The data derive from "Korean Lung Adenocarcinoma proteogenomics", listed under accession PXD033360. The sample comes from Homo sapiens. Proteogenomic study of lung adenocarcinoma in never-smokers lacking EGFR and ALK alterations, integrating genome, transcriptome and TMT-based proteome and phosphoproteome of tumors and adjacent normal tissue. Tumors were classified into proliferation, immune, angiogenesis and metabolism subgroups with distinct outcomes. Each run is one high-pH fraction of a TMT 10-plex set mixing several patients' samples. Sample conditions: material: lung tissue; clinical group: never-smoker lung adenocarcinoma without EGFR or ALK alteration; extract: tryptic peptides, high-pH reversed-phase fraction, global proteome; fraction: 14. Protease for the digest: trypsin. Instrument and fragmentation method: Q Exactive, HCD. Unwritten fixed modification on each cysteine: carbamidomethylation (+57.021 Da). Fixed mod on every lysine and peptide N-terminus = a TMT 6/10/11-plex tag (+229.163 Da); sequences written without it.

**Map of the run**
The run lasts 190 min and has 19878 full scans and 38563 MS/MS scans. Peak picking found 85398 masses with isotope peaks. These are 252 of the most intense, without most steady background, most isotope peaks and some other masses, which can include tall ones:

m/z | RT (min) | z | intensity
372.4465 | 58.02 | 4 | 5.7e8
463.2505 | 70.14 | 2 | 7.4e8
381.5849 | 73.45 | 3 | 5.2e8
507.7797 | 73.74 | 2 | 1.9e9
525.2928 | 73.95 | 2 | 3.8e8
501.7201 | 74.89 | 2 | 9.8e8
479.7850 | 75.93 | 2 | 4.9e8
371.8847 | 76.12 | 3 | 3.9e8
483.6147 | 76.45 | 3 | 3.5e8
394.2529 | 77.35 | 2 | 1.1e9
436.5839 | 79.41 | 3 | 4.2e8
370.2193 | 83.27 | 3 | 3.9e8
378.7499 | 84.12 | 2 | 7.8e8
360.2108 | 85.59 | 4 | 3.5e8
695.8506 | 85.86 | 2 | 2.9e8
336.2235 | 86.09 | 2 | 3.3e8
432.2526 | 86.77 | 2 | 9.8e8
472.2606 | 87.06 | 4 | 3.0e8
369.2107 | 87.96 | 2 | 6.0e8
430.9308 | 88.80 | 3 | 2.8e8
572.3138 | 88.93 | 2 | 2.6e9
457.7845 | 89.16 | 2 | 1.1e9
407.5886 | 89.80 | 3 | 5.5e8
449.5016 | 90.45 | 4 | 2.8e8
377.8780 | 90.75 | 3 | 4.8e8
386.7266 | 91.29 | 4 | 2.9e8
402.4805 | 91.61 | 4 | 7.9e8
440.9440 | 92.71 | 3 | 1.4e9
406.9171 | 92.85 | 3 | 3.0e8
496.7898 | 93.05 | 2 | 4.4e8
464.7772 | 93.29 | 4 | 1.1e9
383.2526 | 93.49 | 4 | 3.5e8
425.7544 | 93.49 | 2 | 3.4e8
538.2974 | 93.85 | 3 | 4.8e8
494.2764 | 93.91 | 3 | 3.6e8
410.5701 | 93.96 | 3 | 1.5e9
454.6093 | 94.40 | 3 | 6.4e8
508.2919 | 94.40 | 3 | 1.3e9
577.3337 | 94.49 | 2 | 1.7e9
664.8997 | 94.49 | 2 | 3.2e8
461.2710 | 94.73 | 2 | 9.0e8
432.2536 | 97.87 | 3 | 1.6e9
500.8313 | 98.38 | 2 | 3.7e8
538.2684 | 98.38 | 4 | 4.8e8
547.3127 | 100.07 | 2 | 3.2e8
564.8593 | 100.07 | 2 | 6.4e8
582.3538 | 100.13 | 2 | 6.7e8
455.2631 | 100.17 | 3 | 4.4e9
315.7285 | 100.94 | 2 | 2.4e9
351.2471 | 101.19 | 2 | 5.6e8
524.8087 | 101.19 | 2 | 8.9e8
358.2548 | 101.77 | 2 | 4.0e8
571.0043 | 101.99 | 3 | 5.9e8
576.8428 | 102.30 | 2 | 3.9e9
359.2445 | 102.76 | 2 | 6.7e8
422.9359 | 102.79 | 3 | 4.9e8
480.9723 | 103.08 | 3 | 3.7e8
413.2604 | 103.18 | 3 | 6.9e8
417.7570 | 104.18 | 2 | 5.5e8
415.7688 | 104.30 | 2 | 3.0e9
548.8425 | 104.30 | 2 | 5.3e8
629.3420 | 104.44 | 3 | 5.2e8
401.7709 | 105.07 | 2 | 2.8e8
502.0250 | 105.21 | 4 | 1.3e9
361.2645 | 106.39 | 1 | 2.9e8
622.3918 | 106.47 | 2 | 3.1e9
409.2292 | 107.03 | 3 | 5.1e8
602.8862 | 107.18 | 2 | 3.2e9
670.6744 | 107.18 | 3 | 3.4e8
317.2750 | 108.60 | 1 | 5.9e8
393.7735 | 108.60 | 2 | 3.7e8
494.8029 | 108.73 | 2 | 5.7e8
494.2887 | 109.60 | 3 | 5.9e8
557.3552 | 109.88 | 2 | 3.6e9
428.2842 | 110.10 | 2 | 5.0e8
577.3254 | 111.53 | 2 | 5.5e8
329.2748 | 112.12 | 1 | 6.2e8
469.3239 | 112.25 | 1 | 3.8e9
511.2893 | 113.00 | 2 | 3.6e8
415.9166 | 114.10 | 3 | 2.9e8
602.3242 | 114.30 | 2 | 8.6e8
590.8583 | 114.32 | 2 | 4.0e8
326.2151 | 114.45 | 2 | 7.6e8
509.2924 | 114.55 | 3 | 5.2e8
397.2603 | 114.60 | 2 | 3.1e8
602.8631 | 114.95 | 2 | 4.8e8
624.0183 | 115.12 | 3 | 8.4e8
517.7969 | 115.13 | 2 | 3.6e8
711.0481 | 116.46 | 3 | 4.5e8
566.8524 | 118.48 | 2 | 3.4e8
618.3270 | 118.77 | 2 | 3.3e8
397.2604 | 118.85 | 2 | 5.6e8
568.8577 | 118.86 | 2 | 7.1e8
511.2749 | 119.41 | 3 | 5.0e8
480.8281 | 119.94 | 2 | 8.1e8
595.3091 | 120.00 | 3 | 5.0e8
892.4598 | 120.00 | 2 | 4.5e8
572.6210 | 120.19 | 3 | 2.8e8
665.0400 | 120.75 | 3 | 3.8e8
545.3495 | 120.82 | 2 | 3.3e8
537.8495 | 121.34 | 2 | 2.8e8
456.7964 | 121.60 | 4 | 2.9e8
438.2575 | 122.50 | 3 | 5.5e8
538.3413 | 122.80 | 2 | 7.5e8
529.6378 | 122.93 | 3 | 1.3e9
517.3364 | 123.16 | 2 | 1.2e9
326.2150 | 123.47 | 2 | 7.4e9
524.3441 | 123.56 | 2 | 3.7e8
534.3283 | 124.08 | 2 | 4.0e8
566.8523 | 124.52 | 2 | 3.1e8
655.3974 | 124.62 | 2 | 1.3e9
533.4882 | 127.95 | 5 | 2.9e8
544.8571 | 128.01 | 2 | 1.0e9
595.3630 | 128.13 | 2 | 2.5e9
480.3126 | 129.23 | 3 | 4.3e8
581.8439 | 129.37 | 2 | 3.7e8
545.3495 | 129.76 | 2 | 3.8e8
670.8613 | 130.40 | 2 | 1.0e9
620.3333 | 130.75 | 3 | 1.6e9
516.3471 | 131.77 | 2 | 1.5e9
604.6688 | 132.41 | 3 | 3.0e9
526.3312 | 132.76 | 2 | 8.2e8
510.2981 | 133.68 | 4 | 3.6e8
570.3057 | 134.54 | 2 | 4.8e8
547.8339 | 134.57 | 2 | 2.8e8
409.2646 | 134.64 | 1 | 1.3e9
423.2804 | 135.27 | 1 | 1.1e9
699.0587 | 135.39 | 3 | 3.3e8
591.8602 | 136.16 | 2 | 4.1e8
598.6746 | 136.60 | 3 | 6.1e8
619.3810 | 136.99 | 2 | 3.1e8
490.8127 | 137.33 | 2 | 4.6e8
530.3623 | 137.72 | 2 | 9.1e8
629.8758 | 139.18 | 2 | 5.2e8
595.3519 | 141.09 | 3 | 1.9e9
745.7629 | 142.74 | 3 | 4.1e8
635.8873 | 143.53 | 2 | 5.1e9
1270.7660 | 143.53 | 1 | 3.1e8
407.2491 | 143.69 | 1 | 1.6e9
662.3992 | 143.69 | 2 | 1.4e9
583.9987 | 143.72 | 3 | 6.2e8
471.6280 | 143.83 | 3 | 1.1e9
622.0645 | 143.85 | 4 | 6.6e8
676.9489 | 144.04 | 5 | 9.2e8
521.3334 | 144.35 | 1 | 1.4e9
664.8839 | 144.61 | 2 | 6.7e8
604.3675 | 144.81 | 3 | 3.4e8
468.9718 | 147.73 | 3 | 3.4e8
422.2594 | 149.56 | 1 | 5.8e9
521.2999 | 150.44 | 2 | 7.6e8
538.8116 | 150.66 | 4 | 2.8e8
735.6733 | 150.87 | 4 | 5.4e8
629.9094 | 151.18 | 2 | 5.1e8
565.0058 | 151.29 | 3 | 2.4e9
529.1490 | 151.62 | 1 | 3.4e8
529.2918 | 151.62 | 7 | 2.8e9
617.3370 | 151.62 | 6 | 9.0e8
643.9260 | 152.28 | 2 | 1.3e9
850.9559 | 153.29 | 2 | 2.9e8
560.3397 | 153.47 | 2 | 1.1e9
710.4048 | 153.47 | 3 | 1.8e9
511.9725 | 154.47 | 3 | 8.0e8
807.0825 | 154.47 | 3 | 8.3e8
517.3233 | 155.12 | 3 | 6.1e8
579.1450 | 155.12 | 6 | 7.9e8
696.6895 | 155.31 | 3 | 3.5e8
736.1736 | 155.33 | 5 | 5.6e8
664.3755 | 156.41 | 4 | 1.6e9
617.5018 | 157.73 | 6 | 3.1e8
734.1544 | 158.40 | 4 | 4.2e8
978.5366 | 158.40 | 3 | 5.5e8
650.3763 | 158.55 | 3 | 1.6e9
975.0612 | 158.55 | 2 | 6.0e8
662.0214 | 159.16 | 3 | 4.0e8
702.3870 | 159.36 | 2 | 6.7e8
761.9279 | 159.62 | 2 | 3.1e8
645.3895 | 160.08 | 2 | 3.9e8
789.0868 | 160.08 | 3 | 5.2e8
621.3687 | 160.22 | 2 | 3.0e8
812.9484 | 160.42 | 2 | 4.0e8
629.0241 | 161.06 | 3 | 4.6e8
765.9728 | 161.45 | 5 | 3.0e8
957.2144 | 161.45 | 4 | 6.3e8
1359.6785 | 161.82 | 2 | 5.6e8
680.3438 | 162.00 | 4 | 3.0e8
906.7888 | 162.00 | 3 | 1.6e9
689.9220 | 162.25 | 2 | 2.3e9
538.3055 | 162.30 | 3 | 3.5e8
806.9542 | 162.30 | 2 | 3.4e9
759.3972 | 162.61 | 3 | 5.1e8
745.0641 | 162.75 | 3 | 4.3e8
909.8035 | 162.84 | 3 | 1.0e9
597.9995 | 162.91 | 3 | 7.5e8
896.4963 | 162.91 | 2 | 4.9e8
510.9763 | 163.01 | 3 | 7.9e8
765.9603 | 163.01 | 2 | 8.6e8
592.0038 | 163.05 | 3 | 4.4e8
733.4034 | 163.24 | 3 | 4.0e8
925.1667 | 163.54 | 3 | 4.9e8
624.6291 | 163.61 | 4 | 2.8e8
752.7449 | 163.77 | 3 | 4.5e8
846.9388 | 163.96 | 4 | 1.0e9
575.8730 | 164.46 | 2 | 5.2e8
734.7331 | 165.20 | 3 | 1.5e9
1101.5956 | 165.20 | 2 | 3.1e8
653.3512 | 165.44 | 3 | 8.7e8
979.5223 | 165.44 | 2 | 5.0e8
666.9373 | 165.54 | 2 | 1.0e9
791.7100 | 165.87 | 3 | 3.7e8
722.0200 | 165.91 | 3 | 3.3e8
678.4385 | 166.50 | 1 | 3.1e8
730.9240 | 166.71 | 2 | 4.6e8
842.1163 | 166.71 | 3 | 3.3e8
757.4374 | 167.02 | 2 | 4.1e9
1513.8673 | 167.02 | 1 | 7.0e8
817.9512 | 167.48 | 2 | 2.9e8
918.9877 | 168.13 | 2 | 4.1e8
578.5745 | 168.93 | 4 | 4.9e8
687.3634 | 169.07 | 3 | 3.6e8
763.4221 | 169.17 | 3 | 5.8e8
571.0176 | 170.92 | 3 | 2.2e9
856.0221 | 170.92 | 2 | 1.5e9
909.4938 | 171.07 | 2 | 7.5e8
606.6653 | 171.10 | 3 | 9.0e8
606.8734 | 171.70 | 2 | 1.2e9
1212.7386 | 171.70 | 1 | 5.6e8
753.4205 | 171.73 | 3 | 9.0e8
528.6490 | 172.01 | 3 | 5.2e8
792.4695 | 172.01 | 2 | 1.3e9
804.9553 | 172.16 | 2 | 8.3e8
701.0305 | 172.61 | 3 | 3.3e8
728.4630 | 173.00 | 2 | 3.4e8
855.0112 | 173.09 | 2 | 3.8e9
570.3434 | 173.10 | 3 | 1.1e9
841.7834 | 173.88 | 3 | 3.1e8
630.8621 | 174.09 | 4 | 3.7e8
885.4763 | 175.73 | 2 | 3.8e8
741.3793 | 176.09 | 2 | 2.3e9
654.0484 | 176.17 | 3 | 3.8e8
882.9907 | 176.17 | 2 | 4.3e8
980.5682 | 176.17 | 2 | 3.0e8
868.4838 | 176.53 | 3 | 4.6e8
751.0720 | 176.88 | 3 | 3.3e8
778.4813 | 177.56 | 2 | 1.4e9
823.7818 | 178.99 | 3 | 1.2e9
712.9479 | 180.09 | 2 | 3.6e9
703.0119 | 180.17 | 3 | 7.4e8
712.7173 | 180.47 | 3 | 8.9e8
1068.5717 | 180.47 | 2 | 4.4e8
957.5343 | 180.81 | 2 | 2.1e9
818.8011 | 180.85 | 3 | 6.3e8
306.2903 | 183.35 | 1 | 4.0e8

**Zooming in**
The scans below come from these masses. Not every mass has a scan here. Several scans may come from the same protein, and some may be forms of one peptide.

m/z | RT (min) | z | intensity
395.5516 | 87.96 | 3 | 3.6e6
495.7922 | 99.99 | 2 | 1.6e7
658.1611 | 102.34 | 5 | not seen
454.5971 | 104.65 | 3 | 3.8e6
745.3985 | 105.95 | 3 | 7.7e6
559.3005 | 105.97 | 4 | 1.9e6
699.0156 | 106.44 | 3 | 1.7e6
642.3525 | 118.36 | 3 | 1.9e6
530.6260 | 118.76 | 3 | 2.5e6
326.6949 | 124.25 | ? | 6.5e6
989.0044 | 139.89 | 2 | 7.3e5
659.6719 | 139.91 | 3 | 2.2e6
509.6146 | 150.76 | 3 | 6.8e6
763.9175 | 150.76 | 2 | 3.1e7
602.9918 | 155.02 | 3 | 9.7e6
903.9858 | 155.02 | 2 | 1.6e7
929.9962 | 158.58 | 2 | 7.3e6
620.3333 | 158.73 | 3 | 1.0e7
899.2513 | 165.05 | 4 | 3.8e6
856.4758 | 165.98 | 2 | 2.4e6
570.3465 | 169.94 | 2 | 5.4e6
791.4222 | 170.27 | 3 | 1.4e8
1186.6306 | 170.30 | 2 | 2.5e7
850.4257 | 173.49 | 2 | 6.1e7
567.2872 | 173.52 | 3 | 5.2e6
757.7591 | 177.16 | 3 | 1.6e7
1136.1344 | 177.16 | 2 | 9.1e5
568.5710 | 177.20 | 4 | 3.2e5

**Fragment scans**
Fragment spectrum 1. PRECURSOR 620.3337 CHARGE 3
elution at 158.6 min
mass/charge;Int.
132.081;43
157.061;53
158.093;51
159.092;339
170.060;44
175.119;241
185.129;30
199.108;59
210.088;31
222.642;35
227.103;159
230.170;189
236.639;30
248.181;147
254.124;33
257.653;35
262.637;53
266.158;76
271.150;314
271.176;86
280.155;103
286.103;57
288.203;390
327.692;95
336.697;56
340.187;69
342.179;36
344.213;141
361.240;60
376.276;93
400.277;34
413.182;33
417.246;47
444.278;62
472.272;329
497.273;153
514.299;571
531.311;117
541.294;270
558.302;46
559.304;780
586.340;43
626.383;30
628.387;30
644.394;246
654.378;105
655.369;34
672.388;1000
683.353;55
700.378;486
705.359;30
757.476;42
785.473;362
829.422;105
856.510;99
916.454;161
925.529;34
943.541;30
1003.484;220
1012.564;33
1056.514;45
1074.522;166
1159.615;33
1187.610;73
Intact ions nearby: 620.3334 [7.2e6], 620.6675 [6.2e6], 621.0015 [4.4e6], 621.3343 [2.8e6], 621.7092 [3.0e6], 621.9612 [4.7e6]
Sequences that fit: {"NQSLLASSEWPELR": "99%"}
Annotated peaks: 158.093: y_1-NH3, 159.092: imm(W), 175.119: y_1, 185.129: int. LA, 199.108: int. PE-CO, 227.103: int. PE, 230.170: cleaved tag, 257.653: y_4++, 271.176: y_2-NH3, 288.203: y_2, 340.187: int. PEL, 342.179: y_5-NH3++, 344.213: b_1, 413.182: int. EWP, 417.246: y_3, 444.278: a_2, 472.272: b_2, 497.273: y_4-NH3, 514.299: y_4, 531.311: a_3, 541.294: b_3-H2O, 559.304: b_3, 644.394: a_4, 654.378: b_4-H2O, 672.388: b_4, 683.353: y_5-NH3, 700.378: y_5, 757.476: a_5, 785.473: b_5, 829.422: y_6, 856.510: b_6, 916.454: y_7, 925.529: b_7-H2O, 943.541: b_7, 1003.484: y_8, 1012.564: b_8-H2O, 1056.514: y_9-H2O, 1074.522: y_9, 1159.615: b_9, 1187.610: y_10

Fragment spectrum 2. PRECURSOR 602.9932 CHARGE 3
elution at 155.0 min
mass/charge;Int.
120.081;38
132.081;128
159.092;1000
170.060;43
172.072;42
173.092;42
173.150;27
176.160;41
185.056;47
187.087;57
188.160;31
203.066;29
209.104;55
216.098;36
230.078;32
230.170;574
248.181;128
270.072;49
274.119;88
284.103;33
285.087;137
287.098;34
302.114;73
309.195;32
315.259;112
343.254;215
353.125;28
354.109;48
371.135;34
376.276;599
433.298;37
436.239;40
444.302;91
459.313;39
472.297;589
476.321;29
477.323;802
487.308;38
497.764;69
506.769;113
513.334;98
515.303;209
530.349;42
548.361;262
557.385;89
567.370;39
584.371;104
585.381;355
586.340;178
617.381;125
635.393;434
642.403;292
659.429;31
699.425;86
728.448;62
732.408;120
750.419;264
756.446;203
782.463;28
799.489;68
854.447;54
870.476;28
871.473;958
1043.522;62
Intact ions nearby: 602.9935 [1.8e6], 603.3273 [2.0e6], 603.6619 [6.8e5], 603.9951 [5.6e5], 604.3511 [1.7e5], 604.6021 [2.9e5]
Sequences that fit: {"LELGNDWDSATK": "99%"}
Annotated peaks: 159.092: imm(W), 172.072: int. GN, 173.092: int. AT, 185.056: int. DS-H2O, 203.066: int. DS, 230.078: int. ND, 230.170: cleaved tag, 274.119: int. DW-CO, 287.098: int. GND, 302.114: int. DW, 309.195: y_4-H2O++, 315.259: a_1, 343.254: b_1, 376.276: y_1, 444.302: a_2, 459.313: y_2-H2O, 472.297: b_2, 477.323: y_2, 530.349: y_3-H2O, 548.361: y_3, 557.385: a_3, 567.370: b_3-H2O, 585.381: b_3, 617.381: y_4-H2O, 635.393: y_4, 642.403: b_4, 728.448: a_5, 732.408: y_5-H2O, 750.419: y_5, 756.446: b_5, 854.447: b_6-NH3, 871.473: b_6

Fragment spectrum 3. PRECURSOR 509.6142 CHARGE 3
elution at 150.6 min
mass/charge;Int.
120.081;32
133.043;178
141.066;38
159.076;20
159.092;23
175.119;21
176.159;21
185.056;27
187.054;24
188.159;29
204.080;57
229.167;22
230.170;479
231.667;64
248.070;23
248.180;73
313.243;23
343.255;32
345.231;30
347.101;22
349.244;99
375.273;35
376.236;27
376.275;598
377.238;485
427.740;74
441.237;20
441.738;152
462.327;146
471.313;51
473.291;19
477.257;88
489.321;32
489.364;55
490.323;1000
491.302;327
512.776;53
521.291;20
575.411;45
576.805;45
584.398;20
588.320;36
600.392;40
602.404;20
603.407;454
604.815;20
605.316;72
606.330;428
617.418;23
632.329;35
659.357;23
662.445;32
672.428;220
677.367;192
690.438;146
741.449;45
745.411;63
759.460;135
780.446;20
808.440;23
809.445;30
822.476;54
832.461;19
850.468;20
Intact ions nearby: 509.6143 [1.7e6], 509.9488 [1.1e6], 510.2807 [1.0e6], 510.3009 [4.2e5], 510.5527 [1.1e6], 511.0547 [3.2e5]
Sequences that fit: {"FILSCADDK": "99%"}
Annotated peaks: 120.081: imm(F), 133.043: imm(C(cam)), 230.170: cleaved tag, 248.070: int. SC, 347.101: int. CAD, 349.244: a_1, 376.275: y_1, 377.238: b_1, 462.327: a_2, 473.291: y_2-H2O, 490.323: b_2, 491.302: y_2, 575.411: a_3, 588.320: y_3-H2O, 603.407: b_3, 606.330: y_3, 659.357: y_4-H2O, 662.445: a_4, 672.428: b_4-H2O, 677.367: y_4, 690.438: b_4, 822.476: a_5, 832.461: b_5-H2O, 850.468: b_5

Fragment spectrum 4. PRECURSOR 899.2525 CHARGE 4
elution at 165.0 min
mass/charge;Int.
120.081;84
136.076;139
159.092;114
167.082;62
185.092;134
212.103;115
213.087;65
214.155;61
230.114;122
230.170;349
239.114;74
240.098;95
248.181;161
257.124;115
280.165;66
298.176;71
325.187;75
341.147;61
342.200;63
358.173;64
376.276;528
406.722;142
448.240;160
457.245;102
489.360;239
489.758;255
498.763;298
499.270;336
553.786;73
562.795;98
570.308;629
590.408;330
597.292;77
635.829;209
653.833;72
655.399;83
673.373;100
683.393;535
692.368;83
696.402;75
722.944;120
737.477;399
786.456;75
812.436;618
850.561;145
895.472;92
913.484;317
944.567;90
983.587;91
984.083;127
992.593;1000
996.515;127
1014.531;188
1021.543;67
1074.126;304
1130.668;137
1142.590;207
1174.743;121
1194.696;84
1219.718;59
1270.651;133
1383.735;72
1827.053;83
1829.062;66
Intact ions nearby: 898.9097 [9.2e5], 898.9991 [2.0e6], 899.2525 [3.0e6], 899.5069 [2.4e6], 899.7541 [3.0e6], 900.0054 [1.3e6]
Sequences that fit: {"M(+15.99)GEAIETTQQLYPSLLERNPNLLFTLK": "90%"}
Annotated peaks: 120.081: imm(F), 136.076: imm(Y), 230.170: cleaved tag, 280.165: int. PSL-H2O, 298.176: int. PSL, 325.187: int. PNL, 358.173: int. TQQ, 376.276: y_1, 489.360: y_2, 499.270: b_3-CH4SO, 570.308: b_4-CH4SO, 590.408: y_3, 683.393: b_5-CH4SO, 696.402: int. PSLLER, 722.944: y_10++, 737.477: y_4, 812.436: b_6-CH4SO, 850.561: y_5, 913.484: b_7-CH4SO, 983.587: y_15-H2O++, 984.083: y_15-NH3++, 992.593: y_15++, 1014.531: b_8-CH4SO, 1074.126: y_16++, 1130.668: y_17++, 1142.590: b_9-CH4SO, 1174.743: y_8, 1194.696: y_18++, 1270.651: b_10-CH4SO, 1383.735: b_11-CH4SO

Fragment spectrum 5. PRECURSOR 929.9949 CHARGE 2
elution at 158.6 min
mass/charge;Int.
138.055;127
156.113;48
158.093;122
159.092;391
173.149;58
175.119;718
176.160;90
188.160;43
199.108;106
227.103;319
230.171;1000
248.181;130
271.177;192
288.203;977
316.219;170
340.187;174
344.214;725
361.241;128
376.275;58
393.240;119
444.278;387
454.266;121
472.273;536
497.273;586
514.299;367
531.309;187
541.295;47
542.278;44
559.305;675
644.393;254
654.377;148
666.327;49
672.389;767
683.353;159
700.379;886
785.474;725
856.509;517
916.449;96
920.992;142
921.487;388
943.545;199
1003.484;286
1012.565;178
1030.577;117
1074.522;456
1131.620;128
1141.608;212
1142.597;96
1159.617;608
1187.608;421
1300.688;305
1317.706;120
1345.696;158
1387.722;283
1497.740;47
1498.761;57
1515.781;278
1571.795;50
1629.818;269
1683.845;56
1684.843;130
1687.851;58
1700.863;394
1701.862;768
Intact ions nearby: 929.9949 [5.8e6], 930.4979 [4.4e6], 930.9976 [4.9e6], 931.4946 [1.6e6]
The same neutral mass as scan 1, at another charge and at about the same time. The peaks in common include that scan's y_1, y_2, y_4, y_5, y_7, y_8, y_9 and y_10.
Sequences that fit: {"NQSLLASSEWPELR": "99%"}
Annotated peaks: 158.093: y_1-NH3, 159.092: imm(W), 175.119: y_1, 199.108: int. PE-CO, 227.103: int. PE, 230.171: cleaved tag, 271.177: y_2-NH3, 288.203: y_2, 316.219: a_1, 340.187: int. PEL, 344.214: b_1, 444.278: a_2, 454.266: b_2-H2O, 472.273: b_2, 497.273: y_4-NH3, 514.299: y_4, 531.309: a_3, 541.295: b_3-H2O, 542.278: b_3-NH3, 559.305: b_3, 644.393: a_4, 654.377: b_4-H2O, 672.389: b_4, 683.353: y_5-NH3, 700.379: y_5, 785.474: b_5, 856.509: b_6, 916.449: y_7, 920.992: p-H2O++, 921.487: p-NH3++, 943.545: b_7, 1003.484: y_8, 1012.565: b_8-H2O, 1030.577: b_8, 1074.522: y_9, 1131.620: a_9, 1141.608: b_9-H2O, 1142.597: b_9-NH3, 1159.617: b_9, 1187.608: y_10, 1300.688: y_11, 1317.706: a_10, 1345.696: b_10, 1387.722: y_12, 1498.761: y_13-NH3, 1515.781: y_13, 1571.795: b_12

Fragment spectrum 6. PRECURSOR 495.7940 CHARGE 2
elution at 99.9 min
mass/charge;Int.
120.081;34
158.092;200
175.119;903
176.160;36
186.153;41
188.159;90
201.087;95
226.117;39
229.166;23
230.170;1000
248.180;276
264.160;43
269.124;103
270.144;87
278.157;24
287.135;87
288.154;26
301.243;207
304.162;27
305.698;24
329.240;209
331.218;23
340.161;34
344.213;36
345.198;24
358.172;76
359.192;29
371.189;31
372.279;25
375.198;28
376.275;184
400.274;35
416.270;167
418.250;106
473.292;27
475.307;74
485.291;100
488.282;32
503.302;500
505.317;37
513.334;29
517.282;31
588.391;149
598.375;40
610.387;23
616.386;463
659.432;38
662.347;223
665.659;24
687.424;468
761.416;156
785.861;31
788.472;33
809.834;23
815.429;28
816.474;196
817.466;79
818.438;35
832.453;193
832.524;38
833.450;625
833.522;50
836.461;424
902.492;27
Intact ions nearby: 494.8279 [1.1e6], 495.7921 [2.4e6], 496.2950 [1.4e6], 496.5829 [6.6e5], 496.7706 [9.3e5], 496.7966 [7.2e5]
Sequences that fit: {"VSSLAER": "99%"}
Annotated peaks: 158.092: y_1-NH3, 175.119: y_1, 201.087: int. AE, 230.170: cleaved tag, 270.144: int. SSL-H2O, 287.135: y_2-NH3, 288.154: int. SSL, 301.243: a_1, 304.162: y_2, 329.240: b_1, 358.172: y_3-NH3, 359.192: int. SSLA, 375.198: y_3, 416.270: b_2, 475.307: a_3, 485.291: b_3-H2O, 488.282: y_4, 503.302: b_3, 588.391: a_4, 598.375: b_4-H2O, 616.386: b_4, 659.432: a_5, 662.347: y_6, 687.424: b_5, 788.472: a_6, 816.474: b_6

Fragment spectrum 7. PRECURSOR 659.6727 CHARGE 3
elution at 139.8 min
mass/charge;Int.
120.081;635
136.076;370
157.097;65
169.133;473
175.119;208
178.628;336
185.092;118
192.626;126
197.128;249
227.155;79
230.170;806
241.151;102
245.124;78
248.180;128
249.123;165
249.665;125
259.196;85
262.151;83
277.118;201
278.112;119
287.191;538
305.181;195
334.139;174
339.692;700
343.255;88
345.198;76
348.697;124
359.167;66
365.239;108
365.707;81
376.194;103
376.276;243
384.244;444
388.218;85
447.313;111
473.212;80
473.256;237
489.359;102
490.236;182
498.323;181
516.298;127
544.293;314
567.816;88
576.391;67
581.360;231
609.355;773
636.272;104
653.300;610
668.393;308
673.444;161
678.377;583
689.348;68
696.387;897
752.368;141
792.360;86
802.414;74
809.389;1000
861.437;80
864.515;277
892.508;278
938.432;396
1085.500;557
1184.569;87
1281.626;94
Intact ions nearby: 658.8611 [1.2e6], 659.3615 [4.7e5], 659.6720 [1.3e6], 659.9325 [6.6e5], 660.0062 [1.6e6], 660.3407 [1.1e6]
Sequences that fit: {"GPPQSPVFEGVYNNSR": "99%"}
Annotated peaks: 120.081: imm(F), 136.076: imm(Y), 157.097: int. GV, 169.133: int. PV-CO, 175.119: y_1, 185.092: int. SP, 197.128: int. PV, 230.170: cleaved tag, 245.124: y_2-NH3, 249.123: int. FE-CO, 259.196: a_1, 262.151: y_2, 277.118: int. FE, 278.112: int. YN, 287.191: b_1, 334.139: int. FEG, 359.167: y_3-NH3, 376.194: y_3, 384.244: b_2, 473.212: y_4-NH3, 490.236: y_4, 581.360: a_4, 609.355: b_4, 636.272: y_5-NH3, 653.300: y_5, 668.393: a_5, 678.377: b_5-H2O, 696.387: b_5, 752.368: y_6, 792.360: y_7-NH3, 809.389: y_7, 864.515: a_7, 892.508: b_7, 938.432: y_8, 1085.500: y_9, 1184.569: y_10, 1281.626: y_11

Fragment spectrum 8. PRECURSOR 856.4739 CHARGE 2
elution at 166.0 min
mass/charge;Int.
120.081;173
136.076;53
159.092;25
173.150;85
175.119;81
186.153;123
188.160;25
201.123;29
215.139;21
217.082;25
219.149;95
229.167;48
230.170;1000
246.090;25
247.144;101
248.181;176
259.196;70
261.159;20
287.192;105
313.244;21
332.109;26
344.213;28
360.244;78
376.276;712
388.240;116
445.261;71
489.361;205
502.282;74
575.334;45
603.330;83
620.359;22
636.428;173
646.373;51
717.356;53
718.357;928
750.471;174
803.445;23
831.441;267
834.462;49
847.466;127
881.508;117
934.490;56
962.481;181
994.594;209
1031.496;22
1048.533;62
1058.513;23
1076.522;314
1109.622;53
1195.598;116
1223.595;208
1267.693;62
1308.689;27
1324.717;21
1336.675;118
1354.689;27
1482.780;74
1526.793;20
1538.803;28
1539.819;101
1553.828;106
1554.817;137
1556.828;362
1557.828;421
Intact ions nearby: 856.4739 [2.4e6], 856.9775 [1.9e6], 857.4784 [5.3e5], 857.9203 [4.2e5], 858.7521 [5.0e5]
Sequences that fit: {"GTGGTDLMNFLK": "99%"}
Annotated peaks: 120.081: imm(F), 217.082: int. TD, 230.170: cleaved tag, 246.090: int. MN, 259.196: a_1, 261.159: int. FL, 287.192: b_1, 360.244: a_2, 376.276: y_1, 388.240: b_2, 445.261: b_3, 489.361: y_2, 502.282: b_4, 575.334: a_5, 603.330: b_5, 636.428: y_3, 718.357: b_6, 750.471: y_4, 803.445: a_7, 831.441: b_7, 847.466: p-H2O++, 881.508: y_5, 934.490: a_8, 962.481: b_8, 994.594: y_6, 1048.533: a_9, 1058.513: b_9-H2O, 1076.522: b_9, 1109.622: y_7, 1195.598: a_10, 1223.595: b_10, 1267.693: y_9, 1308.689: a_11, 1324.717: y_10, 1336.675: b_11

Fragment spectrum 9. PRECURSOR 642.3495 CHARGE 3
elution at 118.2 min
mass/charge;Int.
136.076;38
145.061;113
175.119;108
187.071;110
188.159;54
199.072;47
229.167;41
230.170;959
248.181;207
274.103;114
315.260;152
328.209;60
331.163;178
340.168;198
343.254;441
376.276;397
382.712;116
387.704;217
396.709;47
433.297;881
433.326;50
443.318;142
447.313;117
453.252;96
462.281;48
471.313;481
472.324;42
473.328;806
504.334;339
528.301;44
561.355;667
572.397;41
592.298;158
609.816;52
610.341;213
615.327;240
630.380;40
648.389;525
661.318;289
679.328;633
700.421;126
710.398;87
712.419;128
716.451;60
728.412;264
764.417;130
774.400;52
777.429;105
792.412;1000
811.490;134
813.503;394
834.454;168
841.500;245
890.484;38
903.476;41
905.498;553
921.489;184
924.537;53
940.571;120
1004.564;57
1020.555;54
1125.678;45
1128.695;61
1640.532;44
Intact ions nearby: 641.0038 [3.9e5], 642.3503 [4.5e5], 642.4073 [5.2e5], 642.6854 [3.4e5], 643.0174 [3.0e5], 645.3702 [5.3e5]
Sequences that fit: {"M(+15.99)SQSIIVSGESGAGK": "99%"}
Annotated peaks: 145.061: int. SG, 187.071: int. GE, 230.170: cleaved tag, 274.103: int. SGE, 376.276: y_1, 433.297: y_2, 504.334: y_3, 528.301: b_3-CH4SO, 561.355: y_4, 592.298: b_3, 615.327: b_4-CH4SO, 630.380: y_5-H2O, 648.389: y_5, 661.318: b_4-H2O, 679.328: b_4, 728.412: b_5-CH4SO, 764.417: a_5, 774.400: b_5-H2O, 777.429: y_6, 792.412: b_5, 834.454: y_7, 841.500: b_6-CH4SO, 903.476: y_8-H2O, 905.498: b_6, 921.489: y_8, 940.571: b_7-CH4SO, 1004.564: b_7, 1020.555: y_9
Further peaks fit a co-eluting peptide: LQPGSVPK/2 at m/z 642.41, with 471.313: b_2, 473.328: y_2, 572.397: y_3, 712.419: b_5, 716.451: y_5, 811.490: b_6, 813.503: y_6

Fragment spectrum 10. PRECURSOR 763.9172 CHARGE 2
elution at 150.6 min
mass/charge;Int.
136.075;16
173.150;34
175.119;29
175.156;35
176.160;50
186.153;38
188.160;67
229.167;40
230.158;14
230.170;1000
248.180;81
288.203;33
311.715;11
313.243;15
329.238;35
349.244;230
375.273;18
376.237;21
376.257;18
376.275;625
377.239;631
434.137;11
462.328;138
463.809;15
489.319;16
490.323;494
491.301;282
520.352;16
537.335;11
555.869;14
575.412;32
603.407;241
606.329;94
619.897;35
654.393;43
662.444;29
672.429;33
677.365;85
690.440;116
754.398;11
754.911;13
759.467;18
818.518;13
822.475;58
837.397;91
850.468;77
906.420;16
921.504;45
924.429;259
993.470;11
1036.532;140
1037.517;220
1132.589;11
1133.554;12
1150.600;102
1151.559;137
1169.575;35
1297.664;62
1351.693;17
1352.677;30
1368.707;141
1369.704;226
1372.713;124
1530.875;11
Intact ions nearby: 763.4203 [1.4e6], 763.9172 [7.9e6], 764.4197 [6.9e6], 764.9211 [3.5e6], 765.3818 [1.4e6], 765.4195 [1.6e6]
The same neutral mass as scan 3, in a different charge state and at about the same time. Shared peaks include that scan's b_2, b_3, b_4, b_5, y_1, y_2, y_3 and y_4.
Sequences that fit: {"FILSCADDK": "99%"}
Annotated peaks: 230.170: cleaved tag, 349.244: a_1, 376.275: y_1, 377.239: b_1, 434.137: int. SCAD, 462.328: a_2, 490.323: b_2, 491.301: y_2, 575.412: a_3, 603.407: b_3, 606.329: y_3, 662.444: a_4, 672.429: b_4-H2O, 677.365: y_4, 690.440: b_4, 754.911: p-H2O++, 822.475: a_5, 837.397: y_5, 850.468: b_5, 906.420: y_6-H2O, 921.504: b_6, 924.429: y_6, 1036.532: b_7, 1037.517: y_7, 1132.589: y_8-H2O, 1133.554: b_8-H2O, 1150.600: y_8, 1151.559: b_8

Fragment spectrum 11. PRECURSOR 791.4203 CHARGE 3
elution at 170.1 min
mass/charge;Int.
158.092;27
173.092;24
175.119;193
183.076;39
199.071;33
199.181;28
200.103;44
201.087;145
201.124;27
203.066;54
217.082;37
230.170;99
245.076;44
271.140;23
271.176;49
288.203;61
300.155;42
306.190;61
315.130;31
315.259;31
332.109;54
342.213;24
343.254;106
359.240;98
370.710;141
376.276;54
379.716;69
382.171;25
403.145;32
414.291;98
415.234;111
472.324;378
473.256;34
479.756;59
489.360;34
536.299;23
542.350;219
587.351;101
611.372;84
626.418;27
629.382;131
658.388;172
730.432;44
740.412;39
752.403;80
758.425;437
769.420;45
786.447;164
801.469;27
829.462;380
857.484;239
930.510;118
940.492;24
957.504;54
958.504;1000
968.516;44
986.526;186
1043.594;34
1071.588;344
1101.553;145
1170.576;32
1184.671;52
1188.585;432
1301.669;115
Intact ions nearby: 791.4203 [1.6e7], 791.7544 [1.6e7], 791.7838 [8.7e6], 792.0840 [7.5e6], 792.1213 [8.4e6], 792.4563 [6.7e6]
Sequences that fit: {"IAQSEAELISDEAQADLALR": "99%"}
Annotated peaks: 158.092: y_1-NH3, 173.092: int. EA-CO, 175.119: y_1, 183.076: int. EA-H2O, 199.071: int. SE-H2O, 200.103: int. AQ, 201.087: int. EA, 201.124: int. IS, 203.066: int. SD, 217.082: int. SE, 230.170: cleaved tag, 245.076: int. DE, 271.140: int. AQA, 271.176: y_2-NH3, 288.203: y_2, 300.155: int. ADL, 315.130: int. QAD, 315.259: a_1, 332.109: int. SDE, 342.213: y_3-NH3, 343.254: b_1, 359.240: y_3, 403.145: int. SDEA, 414.291: b_2, 472.324: y_4, 542.350: b_3, 587.351: y_5, 611.372: b_4-H2O, 629.382: b_4, 658.388: y_6, 730.432: a_5, 740.412: b_5-H2O, 758.425: b_5, 769.420: y_7-NH3, 786.447: y_7, 801.469: a_6, 829.462: b_6, 857.484: y_8, 930.510: a_7, 940.492: b_7-H2O, 958.504: b_7, 968.516: y_9-H2O, 986.526: y_9, 1043.594: a_8, 1071.588: b_8, 1101.553: y_10, 1170.576: y_11-H2O, 1184.671: b_9, 1188.585: y_11, 1301.669: y_12

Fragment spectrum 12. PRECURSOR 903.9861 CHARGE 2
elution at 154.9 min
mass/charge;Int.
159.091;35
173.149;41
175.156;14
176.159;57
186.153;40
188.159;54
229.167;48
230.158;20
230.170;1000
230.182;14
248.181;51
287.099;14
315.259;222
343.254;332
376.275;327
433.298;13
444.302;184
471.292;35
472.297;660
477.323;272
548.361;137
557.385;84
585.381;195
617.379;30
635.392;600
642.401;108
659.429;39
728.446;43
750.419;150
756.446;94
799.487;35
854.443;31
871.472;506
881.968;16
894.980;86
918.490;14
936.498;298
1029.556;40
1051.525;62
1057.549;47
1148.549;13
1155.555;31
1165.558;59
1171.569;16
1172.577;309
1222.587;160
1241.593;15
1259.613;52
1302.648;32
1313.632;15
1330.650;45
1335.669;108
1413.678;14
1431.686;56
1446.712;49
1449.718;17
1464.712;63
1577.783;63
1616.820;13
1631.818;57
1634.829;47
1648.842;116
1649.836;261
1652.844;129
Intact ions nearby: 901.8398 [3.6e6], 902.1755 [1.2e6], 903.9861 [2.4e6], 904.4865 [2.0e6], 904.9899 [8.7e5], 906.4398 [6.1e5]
The same neutral mass as scan 2, at another charge and at about the same time. Shared peaks include that scan's b_4, b_5, b_6, y_1, y_2, y_3, y_4 and y_5.
Sequences that fit: {"LELGNDWDSATK": "99%"}
Annotated peaks: 159.091: imm(W), 230.170: cleaved tag, 287.099: int. GND, 315.259: a_1, 343.254: b_1, 376.275: y_1, 444.302: a_2, 472.297: b_2, 477.323: y_2, 548.361: y_3, 557.385: a_3, 585.381: b_3, 617.379: y_4-H2O, 635.392: y_4, 642.401: b_4, 728.446: a_5, 750.419: y_5, 756.446: b_5, 854.443: b_6-NH3, 871.472: b_6, 894.980: p-H2O++, 918.490: y_6-H2O, 936.498: y_6, 1029.556: a_7, 1051.525: y_7, 1057.549: b_7, 1148.549: y_8-NH3, 1155.555: b_8-NH3, 1165.558: y_8, 1172.577: b_8, 1222.587: y_9, 1241.593: b_9-H2O, 1259.613: b_9, 1302.648: a_10, 1330.650: b_10, 1335.669: y_10, 1413.678: b_11-H2O, 1431.686: b_11, 1446.712: y_11-H2O, 1464.712: y_11

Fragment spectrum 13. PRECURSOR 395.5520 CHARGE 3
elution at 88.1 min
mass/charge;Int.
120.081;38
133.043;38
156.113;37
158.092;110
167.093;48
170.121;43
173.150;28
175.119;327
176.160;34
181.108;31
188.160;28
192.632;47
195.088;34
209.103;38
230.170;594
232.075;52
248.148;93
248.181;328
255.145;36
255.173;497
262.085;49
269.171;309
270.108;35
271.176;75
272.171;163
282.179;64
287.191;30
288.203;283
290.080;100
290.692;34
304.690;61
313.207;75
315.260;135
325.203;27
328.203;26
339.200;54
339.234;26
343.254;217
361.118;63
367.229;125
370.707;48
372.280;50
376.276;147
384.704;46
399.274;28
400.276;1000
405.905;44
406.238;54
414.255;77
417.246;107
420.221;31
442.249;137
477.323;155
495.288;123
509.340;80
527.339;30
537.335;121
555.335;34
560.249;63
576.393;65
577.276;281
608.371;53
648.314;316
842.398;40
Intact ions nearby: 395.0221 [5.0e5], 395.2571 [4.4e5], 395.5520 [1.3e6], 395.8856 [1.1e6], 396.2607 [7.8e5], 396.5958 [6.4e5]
Sequences that fit: {"IGHACELR": "99%"}
Annotated peaks: 133.043: imm(C(cam)), 158.092: y_1-NH3, 167.093: int. GH-CO, 175.119: y_1, 181.108: int. HA-CO, 195.088: int. GH, 209.103: int. HA, 230.170: cleaved tag, 232.075: int. AC, 262.085: int. CE-CO, 269.171: b_3++, 271.176: y_2-NH3, 288.203: y_2, 290.080: int. CE, 304.690: b_4++, 315.260: a_1, 343.254: b_1, 361.118: int. ACE, 372.280: a_2, 384.704: b_5++, 400.276: b_2, 417.246: y_3, 509.340: a_3, 537.335: b_3, 560.249: y_4-NH3, 577.276: y_4, 608.371: b_4, 648.314: y_5, 842.398: y_7

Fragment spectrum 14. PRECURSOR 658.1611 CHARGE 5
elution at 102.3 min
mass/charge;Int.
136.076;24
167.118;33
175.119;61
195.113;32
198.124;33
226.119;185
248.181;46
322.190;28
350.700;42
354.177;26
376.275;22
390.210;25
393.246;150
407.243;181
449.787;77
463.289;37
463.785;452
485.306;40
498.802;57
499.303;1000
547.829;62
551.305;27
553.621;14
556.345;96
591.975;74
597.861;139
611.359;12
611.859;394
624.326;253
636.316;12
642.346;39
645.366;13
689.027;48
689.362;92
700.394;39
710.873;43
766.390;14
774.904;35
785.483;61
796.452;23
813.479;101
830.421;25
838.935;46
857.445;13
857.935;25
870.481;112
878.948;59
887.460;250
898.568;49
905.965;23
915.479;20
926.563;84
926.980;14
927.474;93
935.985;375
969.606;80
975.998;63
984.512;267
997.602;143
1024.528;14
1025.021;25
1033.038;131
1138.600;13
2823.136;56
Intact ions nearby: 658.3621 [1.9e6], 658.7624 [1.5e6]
Sequences that fit: {"RGAEGILAPQPPPPQQHQERPGAAAIGSAR": "99%"}
Annotated peaks: 167.118: int. PP-CO, 175.119: y_1, 195.113: int. PP, 198.124: int. PQ-CO, 226.119: int. PQ, 322.190: b_4++, 350.700: b_5++, 354.177: int. PQQ, 390.210: y_4, 407.243: b_6++, 463.785: b_7++, 499.303: b_8++, 547.829: b_9++, 591.975: y_17+++, 611.859: b_10++, 624.326: y_18+++, 642.346: y_13++, 645.366: y_7, 689.027: y_20+++, 689.362: y_20+++ isotope, 700.394: b_5, 710.873: y_14++, 766.390: y_15-NH3++, 774.904: y_15++, 785.483: a_6, 796.452: b_6-NH3, 813.479: b_6, 830.421: y_16-NH3++, 838.935: y_16++, 870.481: y_10, 878.948: y_17-NH3++, 887.460: y_17++, 898.568: a_7, 926.563: b_7, 926.980: y_18-H2O++, 927.474: y_18-NH3++, 935.985: y_18++, 969.606: a_8, 975.998: y_19-NH3++, 984.512: y_19++, 997.602: b_8, 1024.528: y_20-NH3++, 1025.021: y_20-NH3++ isotope, 1033.038: y_20++, 1138.600: y_12-NH3

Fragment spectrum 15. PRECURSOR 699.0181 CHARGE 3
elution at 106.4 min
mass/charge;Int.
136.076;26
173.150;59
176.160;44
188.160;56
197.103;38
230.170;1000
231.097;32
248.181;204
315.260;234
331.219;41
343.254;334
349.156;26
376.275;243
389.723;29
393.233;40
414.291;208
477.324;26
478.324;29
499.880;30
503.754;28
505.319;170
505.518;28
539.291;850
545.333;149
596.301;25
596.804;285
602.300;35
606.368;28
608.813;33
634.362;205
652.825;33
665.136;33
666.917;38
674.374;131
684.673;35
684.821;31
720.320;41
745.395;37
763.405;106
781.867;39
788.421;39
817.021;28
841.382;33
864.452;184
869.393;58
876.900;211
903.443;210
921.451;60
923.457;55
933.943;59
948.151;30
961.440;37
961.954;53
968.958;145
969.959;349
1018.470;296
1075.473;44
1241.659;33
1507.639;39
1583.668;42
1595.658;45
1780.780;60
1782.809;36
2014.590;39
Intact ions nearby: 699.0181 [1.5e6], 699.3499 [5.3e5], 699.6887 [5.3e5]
Sequences that fit: {"IAMENDDGRTEEEK": "99%"}
Annotated peaks: 230.170: cleaved tag, 231.097: int. TE, 315.260: a_1, 343.254: b_1, 376.275: y_1, 414.291: b_2, 505.319: y_2, 539.291: y_7++, 545.333: b_3, 596.804: y_8++, 634.362: y_3, 674.374: b_4, 745.395: y_4-H2O, 763.405: y_4, 788.421: b_5, 841.382: y_12++, 864.452: y_5, 876.900: y_13++, 903.443: b_6, 1018.470: b_7

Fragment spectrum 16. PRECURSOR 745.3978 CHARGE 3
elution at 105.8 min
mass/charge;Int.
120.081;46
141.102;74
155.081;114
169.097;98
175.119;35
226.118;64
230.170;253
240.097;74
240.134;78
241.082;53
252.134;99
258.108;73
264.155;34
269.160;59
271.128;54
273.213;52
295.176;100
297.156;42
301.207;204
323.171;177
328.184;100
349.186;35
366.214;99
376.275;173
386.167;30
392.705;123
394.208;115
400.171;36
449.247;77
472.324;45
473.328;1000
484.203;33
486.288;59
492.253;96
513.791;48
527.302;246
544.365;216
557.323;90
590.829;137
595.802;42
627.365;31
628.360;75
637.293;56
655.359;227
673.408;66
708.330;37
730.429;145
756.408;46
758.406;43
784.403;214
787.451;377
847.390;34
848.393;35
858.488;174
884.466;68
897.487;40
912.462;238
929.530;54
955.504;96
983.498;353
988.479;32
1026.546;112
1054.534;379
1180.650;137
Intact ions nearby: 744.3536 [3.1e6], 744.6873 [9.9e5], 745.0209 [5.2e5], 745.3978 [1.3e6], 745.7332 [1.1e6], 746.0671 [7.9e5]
Sequences that fit: {"APEQEQAAPGPAAGGEAPK": "99%"}
Annotated peaks: 141.102: int. AP-CO, 155.081: int. PG, 169.097: int. AP, 226.118: int. APG, 230.170: cleaved tag, 240.097: int. EQ-H2O, 240.134: int. AAP, 252.134: int. PGP, 258.108: int. EQ, 273.213: a_1, 297.156: int. AAPG, 301.207: b_1, 323.171: int. APGP, 376.275: y_1, 386.167: int. QEQ, 394.208: int. PGPAA, 473.328: y_2, 484.203: int. PEQE, 513.791: y_9++, 527.302: b_3, 544.365: y_3, 590.829: y_11++, 627.365: a_4, 655.359: b_4, 673.408: y_4, 730.429: y_5, 756.408: a_5, 784.403: b_5, 787.451: y_6, 858.488: y_7, 884.466: a_6, 912.462: b_6, 929.530: y_8, 955.504: a_7, 983.498: b_7, 1026.546: a_8, 1054.534: b_8, 1180.650: y_11

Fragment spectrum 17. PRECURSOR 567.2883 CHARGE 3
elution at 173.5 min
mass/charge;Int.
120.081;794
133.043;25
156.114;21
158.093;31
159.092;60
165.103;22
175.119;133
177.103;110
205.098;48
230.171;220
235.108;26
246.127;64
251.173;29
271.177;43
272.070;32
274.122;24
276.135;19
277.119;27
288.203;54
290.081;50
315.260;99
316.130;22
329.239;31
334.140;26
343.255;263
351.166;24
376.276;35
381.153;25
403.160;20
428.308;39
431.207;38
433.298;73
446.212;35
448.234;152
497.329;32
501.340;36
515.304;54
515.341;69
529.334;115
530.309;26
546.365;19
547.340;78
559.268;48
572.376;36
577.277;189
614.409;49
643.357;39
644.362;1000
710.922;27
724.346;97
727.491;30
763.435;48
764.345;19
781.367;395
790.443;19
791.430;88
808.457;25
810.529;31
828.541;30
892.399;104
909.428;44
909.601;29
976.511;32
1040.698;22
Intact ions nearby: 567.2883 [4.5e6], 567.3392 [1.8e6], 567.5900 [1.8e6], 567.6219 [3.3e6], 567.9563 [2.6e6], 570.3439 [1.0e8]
Sequences that fit: {"LWDFQGFECIR": "99%"}
Annotated peaks: 120.081: imm(F), 133.043: imm(C(cam)), 158.093: y_1-NH3, 159.092: imm(W), 175.119: y_1, 177.103: int. GF-CO, 205.098: int. GF, 230.171: cleaved tag, 246.127: int. CI-CO, 271.177: y_2-NH3, 272.070: int. EC-H2O, 274.122: int. CI, 276.135: int. FQ, 277.119: int. FE, 288.203: y_2, 290.081: int. EC, 315.260: a_1, 316.130: int. GFE-H2O, 334.140: int. GFE, 343.255: b_1, 431.207: y_3-NH3, 446.212: y_7-H2O++, 448.234: y_3, 501.340: a_2, 529.334: b_2, 559.268: y_4-H2O, 577.277: y_4, 644.362: b_3, 724.346: y_5, 763.435: a_4, 764.345: y_6-NH3, 781.367: y_6, 791.430: b_4, 892.399: y_7-NH3, 909.428: y_7, 976.511: b_6

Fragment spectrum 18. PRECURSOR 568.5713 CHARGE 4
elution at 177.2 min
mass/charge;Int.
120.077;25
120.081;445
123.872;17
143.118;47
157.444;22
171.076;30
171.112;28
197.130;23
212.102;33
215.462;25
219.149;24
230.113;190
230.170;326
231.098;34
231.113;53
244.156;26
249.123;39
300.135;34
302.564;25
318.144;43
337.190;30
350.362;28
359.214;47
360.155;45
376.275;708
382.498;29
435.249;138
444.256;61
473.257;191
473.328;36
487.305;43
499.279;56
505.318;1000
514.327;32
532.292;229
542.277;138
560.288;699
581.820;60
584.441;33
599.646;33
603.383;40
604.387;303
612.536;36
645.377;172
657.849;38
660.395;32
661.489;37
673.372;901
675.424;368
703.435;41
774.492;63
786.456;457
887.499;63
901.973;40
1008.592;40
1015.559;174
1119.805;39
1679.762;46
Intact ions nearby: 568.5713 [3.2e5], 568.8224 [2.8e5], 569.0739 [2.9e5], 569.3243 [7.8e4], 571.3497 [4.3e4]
Sequences that fit: {"ENSLITQFTSFVAVEK": "99%"}
Annotated peaks: 120.081: imm(F), 143.118: int. VA-CO, 171.112: int. VA, 212.102: int. TQ-H2O, 230.113: int. TQ, 230.170: cleaved tag, 231.113: int. FT-H2O, 244.156: y_2-H2O++, 249.123: int. FT, 359.214: b_1, 376.275: y_1, 473.257: b_2, 487.305: y_2-H2O, 505.318: y_2, 532.292: a_3, 542.277: b_3-H2O, 560.288: b_3, 604.387: y_3, 645.377: a_4, 673.372: b_4, 675.424: y_4, 774.492: y_5, 786.456: b_5, 887.499: b_6, 1008.592: y_7, 1015.559: b_7

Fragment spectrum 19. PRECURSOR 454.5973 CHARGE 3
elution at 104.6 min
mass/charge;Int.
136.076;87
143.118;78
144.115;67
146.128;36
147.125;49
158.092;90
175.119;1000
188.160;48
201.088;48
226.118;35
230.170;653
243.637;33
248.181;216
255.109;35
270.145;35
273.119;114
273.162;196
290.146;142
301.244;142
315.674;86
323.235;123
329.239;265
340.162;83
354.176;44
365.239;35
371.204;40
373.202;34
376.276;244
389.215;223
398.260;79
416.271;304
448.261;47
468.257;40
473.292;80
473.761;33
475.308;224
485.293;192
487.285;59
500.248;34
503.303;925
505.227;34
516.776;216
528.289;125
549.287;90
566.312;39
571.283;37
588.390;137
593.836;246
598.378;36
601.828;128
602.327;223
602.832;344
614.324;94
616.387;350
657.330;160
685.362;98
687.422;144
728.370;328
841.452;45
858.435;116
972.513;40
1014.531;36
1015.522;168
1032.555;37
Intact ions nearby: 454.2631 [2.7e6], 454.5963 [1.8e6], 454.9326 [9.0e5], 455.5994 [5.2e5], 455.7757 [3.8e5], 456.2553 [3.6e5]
Sequences that fit: {"VSSLAERVDR selected as M+1": "99%"}
Annotated peaks: 158.092: y_1-NH3, 175.119: y_1, 201.088: int. AE, 230.170: cleaved tag, 273.119: y_2-NH3, 273.162: y_4++, 290.146: y_2, 301.244: a_1, 329.239: b_1, 371.204: y_3-H2O, 373.202: y_6++, 389.215: y_3, 398.260: b_2-H2O, 416.271: b_2, 448.261: p-H2O+++, 475.308: a_3, 485.293: b_3-H2O, 500.248: int. ERVD, 503.303: b_3, 516.776: y_9++, 528.289: y_4-NH3, 588.390: a_4, 593.836: b_9++, 598.378: b_4-H2O, 616.387: b_4, 657.330: y_5-NH3, 687.422: b_5, 728.370: y_6-NH3, 841.452: y_7-NH3, 1014.531: y_9-H2O, 1015.522: y_9-NH3

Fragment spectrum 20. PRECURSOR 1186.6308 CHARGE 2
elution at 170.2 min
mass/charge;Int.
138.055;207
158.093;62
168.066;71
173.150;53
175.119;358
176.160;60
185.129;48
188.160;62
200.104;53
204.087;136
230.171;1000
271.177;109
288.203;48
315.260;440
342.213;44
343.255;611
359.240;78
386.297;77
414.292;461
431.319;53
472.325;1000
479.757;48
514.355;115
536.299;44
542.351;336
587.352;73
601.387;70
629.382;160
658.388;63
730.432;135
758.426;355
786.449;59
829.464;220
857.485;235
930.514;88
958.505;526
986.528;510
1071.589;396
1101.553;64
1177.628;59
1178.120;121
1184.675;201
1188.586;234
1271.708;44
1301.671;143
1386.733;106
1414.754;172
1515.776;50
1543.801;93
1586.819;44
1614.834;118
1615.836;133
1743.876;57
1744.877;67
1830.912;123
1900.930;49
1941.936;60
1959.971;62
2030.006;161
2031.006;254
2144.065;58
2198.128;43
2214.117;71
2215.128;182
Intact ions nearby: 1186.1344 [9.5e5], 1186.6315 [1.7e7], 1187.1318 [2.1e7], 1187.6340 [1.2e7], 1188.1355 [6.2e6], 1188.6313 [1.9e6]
Same neutral mass as scan 11, at another charge and at about the same time. The peaks in common include scan 11's y_5, y_6, y_7, y_8, y_9, y_10, y_11 and y_12.
Sequences that fit: {"IAQSEAELISDEAQADLALR": "99%"}
Annotated peaks: 158.093: y_1-NH3, 175.119: y_1, 185.129: int. LA, 200.104: int. AQ, 230.171: cleaved tag, 271.177: y_2-NH3, 288.203: y_2, 315.260: a_1, 342.213: y_3-NH3, 343.255: b_1, 359.240: y_3, 386.297: a_2, 414.292: b_2, 472.325: y_4, 514.355: a_3, 542.351: b_3, 587.352: y_5, 601.387: a_4, 629.382: b_4, 658.388: y_6, 730.432: a_5, 758.426: b_5, 786.449: y_7, 829.464: b_6, 857.485: y_8, 930.514: a_7, 958.505: b_7, 986.528: y_9, 1071.589: b_8, 1101.553: y_10, 1177.628: p-H2O++, 1178.120: p-NH3++, 1184.675: b_9, 1188.586: y_11, 1271.708: b_10, 1301.671: y_12, 1386.733: b_11, 1414.754: y_13, 1515.776: b_12, 1543.801: y_14, 1586.819: b_13, 1614.834: y_15, 1615.836: y_15 isotope, 1743.876: y_16, 1744.877: y_16 isotope, 1830.912: y_17, 1900.930: b_16, 1941.936: y_18-NH3, 2030.006: y_19, 2031.006: y_19 isotope, 2198.128: b_19

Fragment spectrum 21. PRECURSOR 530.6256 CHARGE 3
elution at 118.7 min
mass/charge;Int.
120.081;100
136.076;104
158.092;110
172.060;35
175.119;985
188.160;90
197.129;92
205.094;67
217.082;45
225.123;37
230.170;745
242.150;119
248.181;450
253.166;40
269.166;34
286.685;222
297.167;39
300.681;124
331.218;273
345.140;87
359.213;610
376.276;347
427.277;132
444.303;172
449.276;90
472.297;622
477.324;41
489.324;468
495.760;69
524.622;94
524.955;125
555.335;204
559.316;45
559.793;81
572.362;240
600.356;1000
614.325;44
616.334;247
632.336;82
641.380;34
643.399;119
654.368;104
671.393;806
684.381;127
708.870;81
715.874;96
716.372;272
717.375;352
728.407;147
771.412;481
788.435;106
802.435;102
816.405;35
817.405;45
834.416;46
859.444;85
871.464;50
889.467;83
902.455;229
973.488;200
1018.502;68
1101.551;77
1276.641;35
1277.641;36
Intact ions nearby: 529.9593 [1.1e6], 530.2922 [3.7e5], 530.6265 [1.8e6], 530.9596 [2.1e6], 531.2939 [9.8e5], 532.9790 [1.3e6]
Sequences that fit: {"ELQAMSEQLRR": "99%"}
Annotated peaks: 158.092: y_1-NH3, 175.119: y_1, 217.082: int. SE, 230.170: cleaved tag, 242.150: int. LQ, 286.685: y_4++, 331.218: y_2, 345.140: int. SEQ, 359.213: b_1, 427.277: y_3-NH3, 444.303: y_3, 472.297: b_2, 495.760: y_8++, 524.622: p-H2O+++, 524.955: p-NH3+++, 555.335: y_4-NH3, 559.793: y_9++, 572.362: y_4, 600.356: b_3, 616.334: y_10++, 643.399: a_4, 654.368: b_4-NH3, 671.393: b_4, 684.381: y_5-NH3, 771.412: y_6-NH3, 788.435: y_6, 802.435: b_5, 871.464: b_6-H2O, 889.467: b_6, 902.455: y_7-NH3, 973.488: y_8-NH3, 1018.502: b_7, 1101.551: y_9-NH3

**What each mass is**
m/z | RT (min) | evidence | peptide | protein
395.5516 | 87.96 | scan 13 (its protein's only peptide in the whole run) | IGHACELR | STK17B (rests on one peptide)
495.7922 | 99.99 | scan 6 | VSSLAER | WASF2 (or a close relative)
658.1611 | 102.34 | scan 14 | RGAEGILAPQPPPPQQHQERPGAAAIGSAR | ATXN2L
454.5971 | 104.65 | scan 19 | VSSLAERVDR selected as M+1 | WASF2
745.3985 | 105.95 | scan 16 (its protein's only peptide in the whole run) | APEQEQAAPGPAAGGEAPK | BASP1 (rests on one peptide)
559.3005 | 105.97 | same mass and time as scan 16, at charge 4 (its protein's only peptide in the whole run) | APEQEQAAPGPAAGGEAPK | BASP1 (rests on one peptide)
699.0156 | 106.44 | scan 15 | IAMENDDGRTEEEK | ATXN2L
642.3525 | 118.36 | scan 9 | M(+15.99)SQSIIVSGESGAGK | MYO6
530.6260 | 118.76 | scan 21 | ELQAMSEQLRR | RANBP9
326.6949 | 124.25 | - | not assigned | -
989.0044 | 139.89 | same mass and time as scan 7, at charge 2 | GPPQSPVFEGVYNNSR | ATXN2L
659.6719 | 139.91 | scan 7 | GPPQSPVFEGVYNNSR | ATXN2L
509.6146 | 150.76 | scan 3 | FILSCADDK | PAFAH1B1
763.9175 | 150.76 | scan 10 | FILSCADDK | PAFAH1B1
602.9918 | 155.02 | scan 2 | LELGNDWDSATK | PARP4
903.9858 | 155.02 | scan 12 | LELGNDWDSATK | PARP4
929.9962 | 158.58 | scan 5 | NQSLLASSEWPELR | PARP4
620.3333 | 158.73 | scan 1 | NQSLLASSEWPELR | PARP4
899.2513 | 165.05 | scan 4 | M(+15.99)GEAIETTQQLYPSLLERNPNLLFTLK | RANBP9
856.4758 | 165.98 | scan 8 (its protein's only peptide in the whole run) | GTGGTDLMNFLK | IDO1 (rests on one peptide)
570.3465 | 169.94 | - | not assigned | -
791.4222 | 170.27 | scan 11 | IAQSEAELISDEAQADLALR | MYO6
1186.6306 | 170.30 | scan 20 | IAQSEAELISDEAQADLALR | MYO6
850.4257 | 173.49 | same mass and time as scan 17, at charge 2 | LWDFQGFECIR | PAFAH1B1
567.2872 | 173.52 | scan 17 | LWDFQGFECIR | PAFAH1B1
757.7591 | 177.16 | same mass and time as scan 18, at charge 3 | ENSLITQFTSFVAVEK | PARP4
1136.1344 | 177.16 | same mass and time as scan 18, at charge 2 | ENSLITQFTSFVAVEK | PARP4
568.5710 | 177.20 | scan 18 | ENSLITQFTSFVAVEK | PARP4

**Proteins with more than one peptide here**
- Scans 1, 2, 5, 12 and 18: 3 peptides of Protein mono-ADP-ribosyltransferase PARP4 (PARP4, Q9UKK3). These scans cover residues 1165-1180, 1221-1234 and 1690-1701 of its 1724 residues.
- Scans 3, 10 and 17: 2 peptides of Platelet-activating factor acetylhydrolase IB subunit beta (PAFAH1B1, P43034). These scans cover residues 176-186 and 352-360 of its 410 residues.
- Scans 4 and 21: 2 peptides of Ran-binding protein 9 (RANBP9, Q96S59). These scans cover residues 419-445 and 626-636 of its 729 residues.
- Scans 6 and 19: 2 peptides of Actin-binding protein WASF2 (WASF2, Q9Y6W5). These scans cover residues 65-74 of its 498 residues. 1 of the peptides could also come from a close relative.
- Scans 7, 14 and 15: 3 peptides of Ataxin-2-like protein (ATXN2L, Q8WWM7). These scans cover residues 71-100, 107-122 and 313-326 of its 1075 residues.
- Scans 9, 11 and 20: 2 peptides of Unconventional myosin-VI (MYO6, Q9UM54). These scans cover residues 143-157 and 1016-1035 of its 1294 residues.